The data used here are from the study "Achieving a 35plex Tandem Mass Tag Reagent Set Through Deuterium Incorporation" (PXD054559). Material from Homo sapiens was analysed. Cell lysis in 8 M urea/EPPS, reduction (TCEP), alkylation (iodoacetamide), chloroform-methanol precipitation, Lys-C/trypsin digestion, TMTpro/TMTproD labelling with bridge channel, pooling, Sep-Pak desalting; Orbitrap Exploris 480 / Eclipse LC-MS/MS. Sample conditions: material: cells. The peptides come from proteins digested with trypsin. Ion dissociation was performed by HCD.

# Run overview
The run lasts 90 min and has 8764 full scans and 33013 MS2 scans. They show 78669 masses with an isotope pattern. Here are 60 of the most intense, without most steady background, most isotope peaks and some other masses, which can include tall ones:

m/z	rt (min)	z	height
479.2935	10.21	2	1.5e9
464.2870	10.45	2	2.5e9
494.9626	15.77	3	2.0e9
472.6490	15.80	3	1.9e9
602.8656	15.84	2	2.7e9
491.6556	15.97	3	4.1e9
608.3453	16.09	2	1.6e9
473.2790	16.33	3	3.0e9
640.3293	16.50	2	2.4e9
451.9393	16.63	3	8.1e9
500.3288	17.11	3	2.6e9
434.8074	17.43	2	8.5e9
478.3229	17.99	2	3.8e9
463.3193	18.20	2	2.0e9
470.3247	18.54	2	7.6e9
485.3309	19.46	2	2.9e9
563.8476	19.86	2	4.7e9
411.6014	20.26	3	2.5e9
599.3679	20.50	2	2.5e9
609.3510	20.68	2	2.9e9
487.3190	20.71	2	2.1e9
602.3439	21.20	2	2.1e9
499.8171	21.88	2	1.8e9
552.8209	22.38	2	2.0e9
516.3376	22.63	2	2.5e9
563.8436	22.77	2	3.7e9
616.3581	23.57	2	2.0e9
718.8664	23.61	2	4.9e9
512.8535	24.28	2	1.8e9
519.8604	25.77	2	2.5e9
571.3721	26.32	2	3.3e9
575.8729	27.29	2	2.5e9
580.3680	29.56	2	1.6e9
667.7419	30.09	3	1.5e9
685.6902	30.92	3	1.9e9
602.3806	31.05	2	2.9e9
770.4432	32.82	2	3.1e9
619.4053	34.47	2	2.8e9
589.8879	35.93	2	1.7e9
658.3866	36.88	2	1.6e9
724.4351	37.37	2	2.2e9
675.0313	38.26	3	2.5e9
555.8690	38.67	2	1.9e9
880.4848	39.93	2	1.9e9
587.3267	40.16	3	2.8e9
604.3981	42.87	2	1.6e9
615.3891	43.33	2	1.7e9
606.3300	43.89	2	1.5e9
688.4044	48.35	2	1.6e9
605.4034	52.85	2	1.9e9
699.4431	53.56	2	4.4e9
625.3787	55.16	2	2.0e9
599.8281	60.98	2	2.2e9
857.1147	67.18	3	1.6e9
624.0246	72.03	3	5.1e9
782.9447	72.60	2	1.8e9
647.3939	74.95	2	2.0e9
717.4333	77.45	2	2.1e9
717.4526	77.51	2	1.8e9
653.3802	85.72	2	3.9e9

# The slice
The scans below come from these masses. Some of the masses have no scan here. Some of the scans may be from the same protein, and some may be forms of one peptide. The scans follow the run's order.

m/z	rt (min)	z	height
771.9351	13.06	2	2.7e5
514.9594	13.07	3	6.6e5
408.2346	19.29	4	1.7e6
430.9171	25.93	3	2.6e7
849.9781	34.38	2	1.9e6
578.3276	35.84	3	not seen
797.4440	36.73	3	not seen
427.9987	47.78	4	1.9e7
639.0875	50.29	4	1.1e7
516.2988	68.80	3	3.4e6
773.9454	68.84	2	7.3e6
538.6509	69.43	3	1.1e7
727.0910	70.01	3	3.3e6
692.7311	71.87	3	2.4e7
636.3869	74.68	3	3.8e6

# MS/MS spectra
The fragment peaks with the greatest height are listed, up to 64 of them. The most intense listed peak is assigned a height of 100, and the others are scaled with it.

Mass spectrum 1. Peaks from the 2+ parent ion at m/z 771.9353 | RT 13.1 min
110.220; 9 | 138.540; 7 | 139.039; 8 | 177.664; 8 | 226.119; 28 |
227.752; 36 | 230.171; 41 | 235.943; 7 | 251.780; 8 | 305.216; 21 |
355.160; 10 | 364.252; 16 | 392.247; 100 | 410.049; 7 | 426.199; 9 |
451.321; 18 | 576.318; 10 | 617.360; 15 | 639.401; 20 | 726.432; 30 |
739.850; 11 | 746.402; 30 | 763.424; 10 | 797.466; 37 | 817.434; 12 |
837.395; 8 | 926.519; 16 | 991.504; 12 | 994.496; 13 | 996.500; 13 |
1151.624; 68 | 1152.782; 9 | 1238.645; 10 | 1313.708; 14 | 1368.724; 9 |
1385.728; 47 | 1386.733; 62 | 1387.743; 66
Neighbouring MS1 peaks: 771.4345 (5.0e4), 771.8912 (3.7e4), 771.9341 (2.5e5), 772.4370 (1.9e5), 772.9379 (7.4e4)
Ion assignments:
| m/z | ion |
|---|---|
| 392.247 | b1 |
| 1151.624 | y8 |
| 797.466 | y5 |
| 746.402 | b4 |
| 726.432 | y4 |
| 226.119 | int(PQ) |
| 305.216 | whole tag |
| 639.401 | y3 |
| 451.321 | y1 |
| 926.519 | y6 |
| 364.252 | a1 |
| 617.360 | b3 |
| 991.504 | b7 |
| 817.434 | b5 |
| 355.160 | int(PQE) |
| 576.318 | y8++ |
| 763.424 | p-NH3++ |
| 426.199 | int(PQEA) |
Interpretation: (tmtpro)-SPQEASSTK(tmtpro), almost certain
From: Protein lin-28 homolog B (LIN28B, Q6ZN17)

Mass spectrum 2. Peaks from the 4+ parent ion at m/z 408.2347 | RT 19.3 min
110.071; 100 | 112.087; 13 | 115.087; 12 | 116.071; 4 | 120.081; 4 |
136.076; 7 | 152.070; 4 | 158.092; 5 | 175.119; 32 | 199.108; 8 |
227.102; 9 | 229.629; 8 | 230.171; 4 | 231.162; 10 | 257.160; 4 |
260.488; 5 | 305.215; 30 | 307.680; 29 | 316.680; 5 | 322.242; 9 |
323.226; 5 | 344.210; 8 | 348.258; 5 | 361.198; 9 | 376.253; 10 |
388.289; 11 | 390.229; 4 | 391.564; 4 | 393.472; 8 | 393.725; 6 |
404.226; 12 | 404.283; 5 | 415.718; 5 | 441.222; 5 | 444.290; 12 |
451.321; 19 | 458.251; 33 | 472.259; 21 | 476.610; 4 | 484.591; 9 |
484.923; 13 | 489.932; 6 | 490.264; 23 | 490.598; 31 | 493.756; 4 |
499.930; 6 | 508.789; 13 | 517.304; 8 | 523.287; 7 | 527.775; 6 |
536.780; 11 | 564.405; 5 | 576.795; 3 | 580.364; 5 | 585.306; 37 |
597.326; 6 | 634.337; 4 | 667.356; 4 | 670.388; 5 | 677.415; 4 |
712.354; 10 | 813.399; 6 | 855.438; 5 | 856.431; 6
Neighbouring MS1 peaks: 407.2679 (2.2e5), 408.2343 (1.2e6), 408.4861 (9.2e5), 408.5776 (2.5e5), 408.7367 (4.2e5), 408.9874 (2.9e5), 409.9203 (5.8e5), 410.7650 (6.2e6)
Ion assignments:
| m/z | ion |
|---|---|
| 585.306 | y9++ |
| 458.251 | y3 |
| 175.119 | y1 |
| 305.215 | whole tag |
| 307.680 | y4++ |
| 472.259 | y7++ |
| 112.087 | imm R-NH3 |
| 508.789 | b6++ |
| 536.780 | y8++ |
| 712.354 | y5-NH3 |
| 231.162 | b1++ |
| 361.198 | y2 |
| 344.210 | b3++ |
| 229.629 | y3++ |
| 527.775 | y8-H2O++ |
| 597.326 | y4-NH3 |
| 813.399 | y6-NH3 |
| 415.718 | y6++ |
| 158.092 | y1-NH3 |
| 441.222 | y3-NH3 |
| 670.388 | b3-NH3 |
| 391.564 | b7+++ |
| 576.795 | y9-NH3++ |
Interpretation: (tmtpro)-RPELTDRPWR, almost certain
From: Protein Shroom2 (SHROOM2, Q13796)

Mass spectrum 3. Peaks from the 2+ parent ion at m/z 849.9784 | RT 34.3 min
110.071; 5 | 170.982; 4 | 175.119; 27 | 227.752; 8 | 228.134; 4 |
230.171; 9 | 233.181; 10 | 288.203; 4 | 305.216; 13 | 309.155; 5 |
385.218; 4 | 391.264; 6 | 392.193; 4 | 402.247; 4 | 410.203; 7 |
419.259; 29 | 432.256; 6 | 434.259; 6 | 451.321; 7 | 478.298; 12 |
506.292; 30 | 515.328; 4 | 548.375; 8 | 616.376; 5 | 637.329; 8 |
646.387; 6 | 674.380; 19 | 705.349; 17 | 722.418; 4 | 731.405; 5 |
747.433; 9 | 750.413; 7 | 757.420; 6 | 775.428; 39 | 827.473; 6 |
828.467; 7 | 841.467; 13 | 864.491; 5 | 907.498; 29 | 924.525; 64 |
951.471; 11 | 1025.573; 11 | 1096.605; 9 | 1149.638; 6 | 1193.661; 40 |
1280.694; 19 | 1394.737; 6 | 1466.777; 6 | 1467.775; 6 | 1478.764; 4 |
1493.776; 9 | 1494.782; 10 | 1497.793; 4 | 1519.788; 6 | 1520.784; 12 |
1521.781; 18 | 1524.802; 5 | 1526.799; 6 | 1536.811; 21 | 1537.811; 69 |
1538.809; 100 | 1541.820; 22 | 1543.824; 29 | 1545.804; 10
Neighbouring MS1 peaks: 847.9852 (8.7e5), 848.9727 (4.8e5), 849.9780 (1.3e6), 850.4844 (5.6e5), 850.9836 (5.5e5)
Ion assignments:
| m/z | ion |
|---|---|
| 924.525 | y8 |
| 1193.661 | y11 |
| 775.428 | b5 |
| 506.292 | b2 |
| 419.259 | b1 |
| 907.498 | y8-NH3 |
| 175.119 | y1 |
| 674.380 | b4 |
| 1280.694 | y12 |
| 305.216 | whole tag |
| 841.467 | p-NH3++ |
| 478.298 | a2 |
| 1025.573 | y9 |
| 1096.605 | y10 |
| 747.433 | a5 |
| 637.329 | int(PPNTLN) |
| 410.203 | int(TPPN) |
| 827.473 | y7 |
| 757.420 | b5-H2O |
| 1394.737 | b11-NH3 |
| 646.387 | a4 |
| 391.264 | a1 |
| 309.155 | int(PPN) |
| 616.376 | y5 |
| 228.134 | int(LN) |
| 288.203 | y2 |
| 385.218 | y3-NH3 |
| 515.328 | y4 |
| 402.247 | y3 |
Interpretation: (tmtpro)-NSPATPPNTLNLR, almost certain
From: Amyloid beta precursor protein binding family B member 2 (APBB2, Q92870)

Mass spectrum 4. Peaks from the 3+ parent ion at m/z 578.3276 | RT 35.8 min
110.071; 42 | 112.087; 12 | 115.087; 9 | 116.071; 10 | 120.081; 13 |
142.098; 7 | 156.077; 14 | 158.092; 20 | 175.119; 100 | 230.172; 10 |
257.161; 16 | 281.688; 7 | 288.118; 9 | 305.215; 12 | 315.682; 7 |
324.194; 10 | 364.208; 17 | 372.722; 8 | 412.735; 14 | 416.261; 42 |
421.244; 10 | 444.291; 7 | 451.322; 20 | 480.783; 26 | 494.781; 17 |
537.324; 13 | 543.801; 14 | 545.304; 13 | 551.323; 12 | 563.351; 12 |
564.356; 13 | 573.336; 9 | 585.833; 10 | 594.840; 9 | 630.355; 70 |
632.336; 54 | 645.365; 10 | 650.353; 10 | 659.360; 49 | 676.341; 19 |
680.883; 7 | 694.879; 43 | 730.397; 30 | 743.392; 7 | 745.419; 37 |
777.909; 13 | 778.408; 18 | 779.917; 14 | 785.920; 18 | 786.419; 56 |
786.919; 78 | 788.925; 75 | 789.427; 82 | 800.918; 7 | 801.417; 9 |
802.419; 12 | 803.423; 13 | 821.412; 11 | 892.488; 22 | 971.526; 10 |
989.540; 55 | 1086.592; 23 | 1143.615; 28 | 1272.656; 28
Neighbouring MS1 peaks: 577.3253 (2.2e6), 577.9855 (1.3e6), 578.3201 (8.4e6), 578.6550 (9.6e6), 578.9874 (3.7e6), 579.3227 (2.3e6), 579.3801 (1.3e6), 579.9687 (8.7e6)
Ion assignments:
| m/z | ion |
|---|---|
| 175.119 | y1 |
| 630.355 | b3-NH3 |
| 989.540 | y9 |
| 632.336 | y6 |
| 659.360 | b9++ |
| 694.879 | b10++ |
| 416.261 | y4 |
| 745.419 | y7 |
| 730.397 | b11++ |
| 1143.615 | y11 |
| 1272.656 | y12 |
| 1086.592 | y10 |
| 892.488 | y8 |
| 158.092 | y1-NH3 |
| 494.781 | b6++ |
| 364.208 | b4-NH3++ |
| 257.161 | y2-NH3 |
| 543.801 | y10++ |
| 412.735 | b5-NH3++ |
| 545.304 | y5 |
| 120.081 | imm F |
| 112.087 | imm R-NH3 |
| 305.215 | whole tag |
| 551.323 | b7++ |
| 971.526 | b6-NH3 |
| 324.194 | b3++ |
| 585.833 | b8-H2O++ |
| 650.353 | b9-H2O++ |
| 421.244 | b5++ |
| 288.118 | int(SEA) |
| 594.840 | b8++ |
| 573.336 | b2-NH3 |
| 372.722 | b4++ |
| 315.682 | b3-NH3++ |
Interpretation: (tmtpro)-REGPPFISEAAVR, almost certain
From: ER membrane protein complex subunit 6 (EMC6, Q9BV81)

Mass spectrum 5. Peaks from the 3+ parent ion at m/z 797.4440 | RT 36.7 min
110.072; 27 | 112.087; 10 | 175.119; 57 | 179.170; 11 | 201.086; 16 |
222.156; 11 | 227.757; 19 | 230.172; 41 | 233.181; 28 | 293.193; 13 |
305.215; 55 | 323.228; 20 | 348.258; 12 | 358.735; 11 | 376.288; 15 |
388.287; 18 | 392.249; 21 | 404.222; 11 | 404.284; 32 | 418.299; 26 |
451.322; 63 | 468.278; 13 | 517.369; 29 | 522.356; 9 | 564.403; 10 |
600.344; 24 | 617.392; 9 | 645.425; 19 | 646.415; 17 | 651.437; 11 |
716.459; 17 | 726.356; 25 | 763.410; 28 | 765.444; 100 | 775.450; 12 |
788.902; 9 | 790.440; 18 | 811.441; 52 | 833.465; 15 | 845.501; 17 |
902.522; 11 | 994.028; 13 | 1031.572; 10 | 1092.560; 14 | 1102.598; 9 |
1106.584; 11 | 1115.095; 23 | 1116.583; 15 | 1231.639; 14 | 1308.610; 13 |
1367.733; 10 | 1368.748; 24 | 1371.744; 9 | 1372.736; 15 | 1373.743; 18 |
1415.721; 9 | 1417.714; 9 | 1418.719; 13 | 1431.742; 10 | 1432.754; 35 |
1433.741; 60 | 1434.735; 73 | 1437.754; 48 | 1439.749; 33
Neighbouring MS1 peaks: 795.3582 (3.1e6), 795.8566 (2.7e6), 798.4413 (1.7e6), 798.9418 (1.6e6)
Ion assignments:
| m/z | ion |
|---|---|
| 175.119 | y1 |
| 305.215 | whole tag |
| 811.441 | y7 |
| 404.284 | b1 |
| 517.369 | b2 |
| 600.344 | y5 |
| 790.440 | b8++ |
| 646.415 | b3 |
| 376.288 | a1 |
| 994.028 | y14++ |
| 775.450 | b4 |
| 404.222 | y3 |
| 112.087 | imm R-NH3 |
Interpretation: (tmtpro)-VLEEEENK(tmtpro)PNPVTQR, almost certain
From: 3-hydroxy-3-methylglutaryl-coenzyme A reductase (HMGCR, P04035)

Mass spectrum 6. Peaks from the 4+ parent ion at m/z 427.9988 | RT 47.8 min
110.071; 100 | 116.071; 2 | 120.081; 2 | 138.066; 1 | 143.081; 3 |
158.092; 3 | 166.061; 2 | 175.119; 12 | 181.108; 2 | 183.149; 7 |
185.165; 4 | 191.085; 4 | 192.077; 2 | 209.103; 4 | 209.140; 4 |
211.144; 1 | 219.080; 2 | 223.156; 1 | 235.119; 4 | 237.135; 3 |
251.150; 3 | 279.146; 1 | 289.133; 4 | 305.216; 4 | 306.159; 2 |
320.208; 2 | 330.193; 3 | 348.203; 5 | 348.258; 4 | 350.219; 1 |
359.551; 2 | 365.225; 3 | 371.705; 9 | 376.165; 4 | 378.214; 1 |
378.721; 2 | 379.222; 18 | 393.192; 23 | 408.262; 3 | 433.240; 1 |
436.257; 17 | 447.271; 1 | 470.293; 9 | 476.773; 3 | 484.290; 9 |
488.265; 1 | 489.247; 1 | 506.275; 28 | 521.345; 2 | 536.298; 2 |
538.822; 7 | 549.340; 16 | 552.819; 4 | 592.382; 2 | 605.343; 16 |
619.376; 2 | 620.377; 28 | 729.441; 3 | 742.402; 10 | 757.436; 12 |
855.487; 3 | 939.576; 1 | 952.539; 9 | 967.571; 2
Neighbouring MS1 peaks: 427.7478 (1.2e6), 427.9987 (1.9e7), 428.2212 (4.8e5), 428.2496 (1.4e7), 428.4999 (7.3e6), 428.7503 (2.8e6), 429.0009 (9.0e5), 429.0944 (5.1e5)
Ion assignments:
| m/z | ion |
|---|---|
| 110.071 | imm H |
| 620.377 | b3 |
| 506.275 | y4 |
| 393.192 | y3 |
| 379.222 | b4++ |
| 436.257 | b1 |
| 605.343 | y5 |
| 549.340 | b2 |
| 175.119 | y1 |
| 757.436 | b4 |
| 742.402 | y6 |
| 952.539 | y8 |
| 371.705 | y6++ |
| 484.290 | b6++ |
| 183.149 | int(PL-CO) |
| 348.203 | int(HPL) |
| 209.140 | int(HV-CO) |
| 376.165 | y3-NH3 |
| 191.085 | int(SM-CO) |
| 289.133 | y2-NH3 |
| 209.103 | int(AH) |
| 305.216 | whole tag |
| 552.819 | b7++ |
| 235.119 | int(HP) |
| 855.487 | y7 |
| 158.092 | y1-NH3 |
| 408.262 | a1 |
| 729.441 | a4 |
| 237.135 | int(HV) |
| 476.773 | y8++ |
| 251.150 | int(LH) |
| 967.571 | b6 |
| 181.108 | int(AH-CO) |
| 306.159 | y2 |
| 592.382 | a3 |
| 219.080 | int(SM) |
| 521.345 | a2 |
| 536.298 | y9-H2O++ |
| 211.144 | int(PL) |
| 489.247 | y4-NH3 |
| 447.271 | int(PLHV) |
| 223.156 | int(LH-CO) |
| 488.265 | y4-H2O |
| 350.219 | int(LHV) |
| 939.576 | a6 |
Interpretation: (tmtpro)-MLAHPLHVISMR, almost certain
From: Mitochondrial carrier homolog 1 (MTCH1, Q9NZJ7)

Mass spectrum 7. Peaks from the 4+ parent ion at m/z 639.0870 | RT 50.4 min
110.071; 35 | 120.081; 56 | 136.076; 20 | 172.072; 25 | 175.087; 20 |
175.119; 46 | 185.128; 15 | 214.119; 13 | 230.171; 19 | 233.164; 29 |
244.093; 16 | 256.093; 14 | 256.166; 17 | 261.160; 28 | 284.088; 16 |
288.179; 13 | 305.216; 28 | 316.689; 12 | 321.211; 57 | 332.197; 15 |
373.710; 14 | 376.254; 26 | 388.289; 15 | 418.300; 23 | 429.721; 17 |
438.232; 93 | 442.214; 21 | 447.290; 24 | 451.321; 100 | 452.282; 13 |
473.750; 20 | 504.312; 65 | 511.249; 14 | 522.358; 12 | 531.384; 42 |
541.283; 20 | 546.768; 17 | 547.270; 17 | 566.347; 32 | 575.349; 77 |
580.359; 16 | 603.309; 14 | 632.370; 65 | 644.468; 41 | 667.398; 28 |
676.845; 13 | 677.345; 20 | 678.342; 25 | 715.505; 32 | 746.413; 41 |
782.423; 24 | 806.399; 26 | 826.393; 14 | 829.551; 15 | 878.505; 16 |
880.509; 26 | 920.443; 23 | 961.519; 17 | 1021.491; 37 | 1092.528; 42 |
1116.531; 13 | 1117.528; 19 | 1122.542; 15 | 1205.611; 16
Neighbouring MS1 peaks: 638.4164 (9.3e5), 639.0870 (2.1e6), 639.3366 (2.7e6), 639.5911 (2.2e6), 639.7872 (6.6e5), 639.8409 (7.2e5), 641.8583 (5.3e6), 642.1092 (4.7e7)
Ion assignments:
| m/z | ion |
|---|---|
| 575.349 | b4 |
| 504.312 | b3 |
| 632.370 | b5 |
| 120.081 | imm F |
| 175.119 | y1 |
| 1092.528 | y10 |
| 746.413 | b6 |
| 1021.491 | y9 |
| 110.071 | imm H |
| 233.164 | int(LF-CO) |
| 305.216 | whole tag |
| 261.160 | int(LF) |
| 376.254 | b1 |
| 806.399 | y7 |
| 678.342 | y5 |
| 172.072 | int(GN) |
| 447.290 | b2 |
| 920.443 | y8 |
| 442.214 | y3 |
| 541.283 | y4 |
| 677.345 | y12++ M+1 |
| 256.166 | int(AAL) |
| 547.270 | y10++ M+1 |
| 546.768 | y10++ |
| 1205.611 | y11 |
| 244.093 | int(NE) |
| 185.128 | int(AL) |
| 332.197 | int(ALF) |
| 511.249 | y9++ |
| 603.309 | y11++ |
| 676.845 | y12++ |
| 214.119 | int(VN) |
Interpretation: (tmtpro)-AAGAGNEAAALFLATNGAHVNH(ox)R, more likely than not
From: Rabankyrin-5 (ANKFY1, Q9P2R3), if the peptide is right

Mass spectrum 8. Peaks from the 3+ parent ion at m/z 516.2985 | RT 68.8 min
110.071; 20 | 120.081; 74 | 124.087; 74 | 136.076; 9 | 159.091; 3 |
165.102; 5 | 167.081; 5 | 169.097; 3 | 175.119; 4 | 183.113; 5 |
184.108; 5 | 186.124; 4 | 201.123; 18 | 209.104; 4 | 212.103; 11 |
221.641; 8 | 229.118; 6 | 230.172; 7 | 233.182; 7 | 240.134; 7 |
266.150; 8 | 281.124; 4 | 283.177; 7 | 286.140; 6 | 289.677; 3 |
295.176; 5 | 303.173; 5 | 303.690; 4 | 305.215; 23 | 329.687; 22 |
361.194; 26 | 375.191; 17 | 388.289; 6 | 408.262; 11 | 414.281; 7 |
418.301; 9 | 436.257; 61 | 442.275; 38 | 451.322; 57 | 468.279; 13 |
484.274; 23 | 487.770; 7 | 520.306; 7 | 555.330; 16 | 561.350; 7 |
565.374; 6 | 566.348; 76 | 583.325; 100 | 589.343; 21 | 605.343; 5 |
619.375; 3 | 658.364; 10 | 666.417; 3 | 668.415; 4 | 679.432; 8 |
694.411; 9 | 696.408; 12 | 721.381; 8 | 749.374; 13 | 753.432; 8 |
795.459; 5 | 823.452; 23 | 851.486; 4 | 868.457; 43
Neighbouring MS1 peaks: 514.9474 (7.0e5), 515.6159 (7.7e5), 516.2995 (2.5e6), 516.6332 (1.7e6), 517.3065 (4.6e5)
Ion assignments:
| m/z | ion |
|---|---|
| 583.325 | b2 |
| 566.348 | y2 |
| 120.081 | imm F |
| 436.257 | b1 |
| 451.322 | y1 |
| 868.457 | b5 |
| 305.215 | whole tag |
| 201.123 | int(DL-CO) |
| 555.330 | a2 |
| 696.408 | b3 |
| 408.262 | a1 |
| 679.432 | y3 |
| 753.432 | b4 |
| 286.140 | int(IGD) |
| 229.118 | int(DL) |
| 851.486 | y5 |
| 668.415 | a3 |
Interpretation: (tmtpro)-MFIGDLDK(tmtpro), almost certain
From: Protein Shroom2 (SHROOM2, Q13796) (or a close relative)

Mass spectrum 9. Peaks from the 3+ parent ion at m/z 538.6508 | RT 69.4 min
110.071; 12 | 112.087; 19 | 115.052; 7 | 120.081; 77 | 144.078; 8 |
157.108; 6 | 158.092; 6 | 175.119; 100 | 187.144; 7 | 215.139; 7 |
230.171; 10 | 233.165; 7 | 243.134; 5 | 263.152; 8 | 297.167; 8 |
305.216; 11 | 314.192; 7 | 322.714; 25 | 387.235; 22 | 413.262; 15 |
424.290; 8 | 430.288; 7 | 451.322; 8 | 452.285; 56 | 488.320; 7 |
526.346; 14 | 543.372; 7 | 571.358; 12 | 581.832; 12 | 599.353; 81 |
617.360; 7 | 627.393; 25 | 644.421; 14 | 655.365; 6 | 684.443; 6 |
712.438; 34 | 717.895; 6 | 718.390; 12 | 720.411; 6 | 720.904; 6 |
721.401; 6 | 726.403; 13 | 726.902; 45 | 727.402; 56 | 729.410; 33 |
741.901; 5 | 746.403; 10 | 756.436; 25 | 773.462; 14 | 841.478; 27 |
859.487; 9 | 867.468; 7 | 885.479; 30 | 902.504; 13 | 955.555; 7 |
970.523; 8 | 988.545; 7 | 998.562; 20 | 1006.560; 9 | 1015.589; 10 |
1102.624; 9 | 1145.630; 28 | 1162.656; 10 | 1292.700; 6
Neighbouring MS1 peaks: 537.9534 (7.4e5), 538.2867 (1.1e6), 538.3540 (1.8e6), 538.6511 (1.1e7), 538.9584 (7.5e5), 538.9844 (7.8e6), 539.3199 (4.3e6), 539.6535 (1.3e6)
Ion assignments:
| m/z | ion |
|---|---|
| 175.119 | y1 |
| 599.353 | b2 |
| 120.081 | imm F |
| 452.285 | b1 |
| 712.438 | b3 |
| 885.479 | y7-NH3 |
| 1145.630 | y9-NH3 |
| 841.478 | b4 |
| 627.393 | y5-NH3 |
| 756.436 | y6-NH3 |
| 322.714 | y5++ |
| 387.235 | y6++ |
| 998.562 | y8-NH3 |
| 112.087 | imm R-NH3 |
| 413.262 | y3-NH3 |
| 526.346 | y4-NH3 |
| 644.421 | y5 |
| 773.462 | y6 |
| 902.504 | y7 |
| 581.832 | y9++ |
| 571.358 | a2 |
| 305.216 | whole tag |
| 1015.589 | y8 |
| 1162.656 | y9 |
| 970.523 | b5 |
| 424.290 | a1 |
| 215.139 | int(TL) |
| 430.288 | y3 |
| 187.144 | int(TL-CO) |
| 543.372 | y4 |
| 314.192 | y2-NH3 |
| 720.411 | b9++ |
| 158.092 | y1-NH3 |
| 684.443 | a3 |
| 157.108 | y1-H2O |
| 243.134 | int(LE) |
Interpretation: (tmtpro)-FFLEETLVRR, almost certain
From: Opioid growth factor receptor (OGFR, Q9NZT2)

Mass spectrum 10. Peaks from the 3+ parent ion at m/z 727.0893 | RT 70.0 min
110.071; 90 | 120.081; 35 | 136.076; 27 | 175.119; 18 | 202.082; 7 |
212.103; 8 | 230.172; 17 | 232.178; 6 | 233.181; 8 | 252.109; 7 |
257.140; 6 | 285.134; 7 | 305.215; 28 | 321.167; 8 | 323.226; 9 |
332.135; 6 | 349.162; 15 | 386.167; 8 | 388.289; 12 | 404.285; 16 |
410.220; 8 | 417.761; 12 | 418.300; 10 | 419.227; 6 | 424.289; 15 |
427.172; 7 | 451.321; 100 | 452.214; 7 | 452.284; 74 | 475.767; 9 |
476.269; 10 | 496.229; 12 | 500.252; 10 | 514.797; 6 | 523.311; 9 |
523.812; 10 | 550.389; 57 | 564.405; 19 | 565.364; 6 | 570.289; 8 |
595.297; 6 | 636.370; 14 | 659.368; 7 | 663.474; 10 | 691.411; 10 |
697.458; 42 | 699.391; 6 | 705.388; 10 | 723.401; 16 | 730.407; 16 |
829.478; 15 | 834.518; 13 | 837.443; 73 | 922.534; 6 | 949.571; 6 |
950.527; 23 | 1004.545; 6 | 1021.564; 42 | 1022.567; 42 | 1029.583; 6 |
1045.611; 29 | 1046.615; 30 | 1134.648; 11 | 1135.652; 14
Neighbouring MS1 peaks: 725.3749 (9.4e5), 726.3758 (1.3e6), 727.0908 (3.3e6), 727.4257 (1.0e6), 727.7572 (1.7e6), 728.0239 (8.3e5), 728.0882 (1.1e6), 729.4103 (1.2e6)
Ion assignments:
| m/z | ion |
|---|---|
| 451.321 | y1 |
| 110.071 | imm H |
| 452.284 | b1 |
| 837.443 | b5 |
| 550.389 | y2 |
| 1022.567 | b7 M+1 |
| 697.458 | y3 |
| 1021.564 | b7 |
| 120.081 | imm F |
| 1046.615 | y6 M+1 |
| 1045.611 | y6 |
| 305.215 | whole tag |
| 950.527 | b6 |
| 723.401 | b4 |
| 349.162 | int(PNH) |
| 424.289 | a1 |
| 1135.652 | b8 M+1 |
| 636.370 | b3 |
| 834.518 | y4 |
| 417.761 | y4++ |
| 496.229 | int(PNHF) |
| 1134.648 | b8 |
| 705.388 | b4-H2O |
| 523.812 | y6++ M+1 |
| 523.311 | y6++ |
| 386.167 | int(PSSN) |
| 570.289 | int(PSSNLA) |
| 212.103 | int(PN) |
| 202.082 | int(SN) |
| 285.134 | int(HF) |
| 252.109 | int(NH) |
| 514.797 | y6-NH3++ |
| 922.534 | a6 |
| 595.297 | int(PNHFV) |
| 257.140 | int(HF-CO) |
| 1004.545 | b7-NH3 |
Interpretation: (tmtpro)-FPSSNLAIPNHFVK(tmtpro), almost certain
From: DNA polymerase epsilon subunit 2 (POLE2, P56282)

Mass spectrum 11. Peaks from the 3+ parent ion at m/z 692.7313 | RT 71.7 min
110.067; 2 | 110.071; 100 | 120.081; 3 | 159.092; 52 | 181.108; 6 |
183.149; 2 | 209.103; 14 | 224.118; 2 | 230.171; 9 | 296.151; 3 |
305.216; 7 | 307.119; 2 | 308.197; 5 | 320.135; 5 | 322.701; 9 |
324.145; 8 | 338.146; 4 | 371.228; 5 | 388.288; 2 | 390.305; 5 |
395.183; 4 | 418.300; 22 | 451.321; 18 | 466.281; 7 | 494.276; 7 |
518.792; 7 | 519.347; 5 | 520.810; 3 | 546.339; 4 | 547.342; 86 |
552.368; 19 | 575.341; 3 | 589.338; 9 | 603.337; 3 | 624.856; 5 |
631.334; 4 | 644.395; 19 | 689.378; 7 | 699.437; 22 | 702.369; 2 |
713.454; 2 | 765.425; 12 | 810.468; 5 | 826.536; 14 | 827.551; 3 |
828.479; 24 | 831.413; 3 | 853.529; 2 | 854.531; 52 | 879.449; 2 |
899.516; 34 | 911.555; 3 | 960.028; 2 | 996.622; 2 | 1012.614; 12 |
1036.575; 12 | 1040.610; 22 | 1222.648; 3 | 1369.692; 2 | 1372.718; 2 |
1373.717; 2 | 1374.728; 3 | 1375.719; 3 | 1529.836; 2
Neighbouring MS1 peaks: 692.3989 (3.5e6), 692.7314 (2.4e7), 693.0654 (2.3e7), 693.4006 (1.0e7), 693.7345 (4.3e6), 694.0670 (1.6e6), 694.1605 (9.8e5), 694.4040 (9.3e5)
Ion assignments:
| m/z | ion |
|---|---|
| 110.071 | imm H |
| 547.342 | b2 |
| 854.531 | b5 |
| 159.092 | imm W |
| 899.516 | y5 |
| 828.479 | y4 |
| 699.437 | y3 |
| 1040.610 | b6 |
| 418.300 | b1 |
| 644.395 | b3 |
| 552.368 | y2 |
| 451.321 | y1 |
| 209.103 | int(HA) |
| 826.536 | a5 |
| 765.425 | y10++ |
| 1012.614 | a6 |
| 1036.575 | y6 |
| 589.338 | b7++ |
| 324.145 | int(WH) |
| 305.216 | whole tag |
| 494.276 | int(PPLW) |
| 518.792 | y6++ |
| 689.378 | b9++ |
| 181.108 | int(HA-CO) |
| 519.347 | a2 |
| 320.135 | int(HAE-H2O) |
| 624.856 | b8++ |
| 390.305 | a1 |
| 308.197 | int(PPL) |
| 810.468 | y4-H2O |
| 338.146 | int(HAE) |
| 631.334 | int(PPLWH) |
| 395.183 | int(WHA) |
| 1222.648 | y7 |
| 296.151 | int(WH-CO) |
| 120.081 | imm F |
| 702.369 | int(PPLWHA) |
| 1529.836 | y10 |
Interpretation: (tmtpro)-LEPPLWHAEFTK(tmtpro), almost certain
From: GRIP and coiled-coil domain-containing protein 2 (GCC2, Q8IWJ2)

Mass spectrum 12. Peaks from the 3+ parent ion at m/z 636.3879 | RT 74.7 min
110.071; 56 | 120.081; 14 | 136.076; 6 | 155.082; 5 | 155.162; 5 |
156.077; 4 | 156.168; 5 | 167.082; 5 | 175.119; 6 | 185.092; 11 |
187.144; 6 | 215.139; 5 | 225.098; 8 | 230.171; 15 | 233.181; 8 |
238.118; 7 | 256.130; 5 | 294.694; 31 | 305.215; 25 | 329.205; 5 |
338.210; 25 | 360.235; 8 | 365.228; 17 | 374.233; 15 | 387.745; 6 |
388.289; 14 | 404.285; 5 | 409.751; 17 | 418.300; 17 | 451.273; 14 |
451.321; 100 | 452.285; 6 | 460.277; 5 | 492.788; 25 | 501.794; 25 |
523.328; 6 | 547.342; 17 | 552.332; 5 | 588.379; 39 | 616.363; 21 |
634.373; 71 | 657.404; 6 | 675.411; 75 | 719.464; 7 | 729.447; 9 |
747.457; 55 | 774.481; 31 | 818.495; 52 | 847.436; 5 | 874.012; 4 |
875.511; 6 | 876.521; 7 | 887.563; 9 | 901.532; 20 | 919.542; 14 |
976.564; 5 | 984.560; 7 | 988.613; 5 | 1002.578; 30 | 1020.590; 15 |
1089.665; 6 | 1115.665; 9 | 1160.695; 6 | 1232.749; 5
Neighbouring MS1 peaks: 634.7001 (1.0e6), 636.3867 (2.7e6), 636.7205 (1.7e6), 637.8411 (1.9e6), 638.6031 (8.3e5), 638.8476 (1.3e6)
Ion assignments:
| m/z | ion |
|---|---|
| 451.321 | y1 |
| 675.411 | y3 |
| 634.373 | b3 |
| 110.071 | imm H |
| 747.457 | b4 |
| 818.495 | b5 |
| 588.379 | y2 |
| 294.694 | y2++ |
| 774.481 | y4 |
| 1002.578 | b7-H2O |
| 305.215 | whole tag |
| 338.210 | y3++ |
| 616.363 | b3-H2O |
| 901.532 | b6-H2O |
| 418.300 | b1 |
| 547.342 | b2 |
| 1020.590 | b7 |
| 919.542 | b6 |
| 729.447 | b4-H2O |
| 1115.665 | b8-H2O |
| 887.563 | y5 |
| 225.098 | int(SH) |
| 719.464 | a4 |
| 387.745 | y4++ |
| 657.404 | y3-H2O |
| 1089.665 | y7 |
| 187.144 | int(TL-CO) |
| 1160.695 | y8 |
| 988.613 | y6 |
| 215.139 | int(TL) |
| 329.205 | y3-H2O++ |
| 1232.749 | b9 |
Interpretation: (tmtpro)-LESIATTLVSHK(tmtpro), almost certain
From: Rabankyrin-5 (ANKFY1, Q9P2R3)

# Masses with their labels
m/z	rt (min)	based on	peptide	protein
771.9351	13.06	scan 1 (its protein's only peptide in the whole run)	(tmtpro)-SPQEASSTK(tmtpro)	LIN28B (rests on one peptide)
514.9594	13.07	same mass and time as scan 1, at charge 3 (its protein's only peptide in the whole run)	(tmtpro)-SPQEASSTK(tmtpro)	LIN28B (rests on one peptide)
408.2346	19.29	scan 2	(tmtpro)-RPELTDRPWR	SHROOM2
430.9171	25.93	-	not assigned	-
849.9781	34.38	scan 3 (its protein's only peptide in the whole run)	(tmtpro)-NSPATPPNTLNLR	APBB2 (rests on one peptide)
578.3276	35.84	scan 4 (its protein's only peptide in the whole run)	(tmtpro)-REGPPFISEAAVR	EMC6 (rests on one peptide)
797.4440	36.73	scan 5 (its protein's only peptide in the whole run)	(tmtpro)-VLEEEENK(tmtpro)PNPVTQR	HMGCR (rests on one peptide)
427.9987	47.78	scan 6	(tmtpro)-MLAHPLHVISMR	MTCH1
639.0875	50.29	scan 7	(tmtpro)-AAGAGNEAAALFLATNGAHVNH(ox)R (uncertain)	ANKFY1, if the peptide is right
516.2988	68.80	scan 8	(tmtpro)-MFIGDLDK(tmtpro)	SHROOM2 (or a close relative)
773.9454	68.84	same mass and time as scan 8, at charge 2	(tmtpro)-MFIGDLDK(tmtpro)	SHROOM2 (or a close relative)
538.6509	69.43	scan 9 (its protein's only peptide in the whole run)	(tmtpro)-FFLEETLVRR	OGFR (rests on one peptide)
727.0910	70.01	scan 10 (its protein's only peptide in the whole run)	(tmtpro)-FPSSNLAIPNHFVK(tmtpro)	POLE2 (rests on one peptide)
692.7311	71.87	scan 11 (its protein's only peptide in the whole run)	(tmtpro)-LEPPLWHAEFTK(tmtpro)	GCC2 (rests on one peptide)
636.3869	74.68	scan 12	(tmtpro)-LESIATTLVSHK(tmtpro)	ANKFY1

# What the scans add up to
- Scans 2 and 8: 2 peptides of Protein Shroom2 (SHROOM2, Q13796). These scans cover residues 362-371 and 1490-1497 of its 1616 residues. 1 of the peptides could also come from a close relative.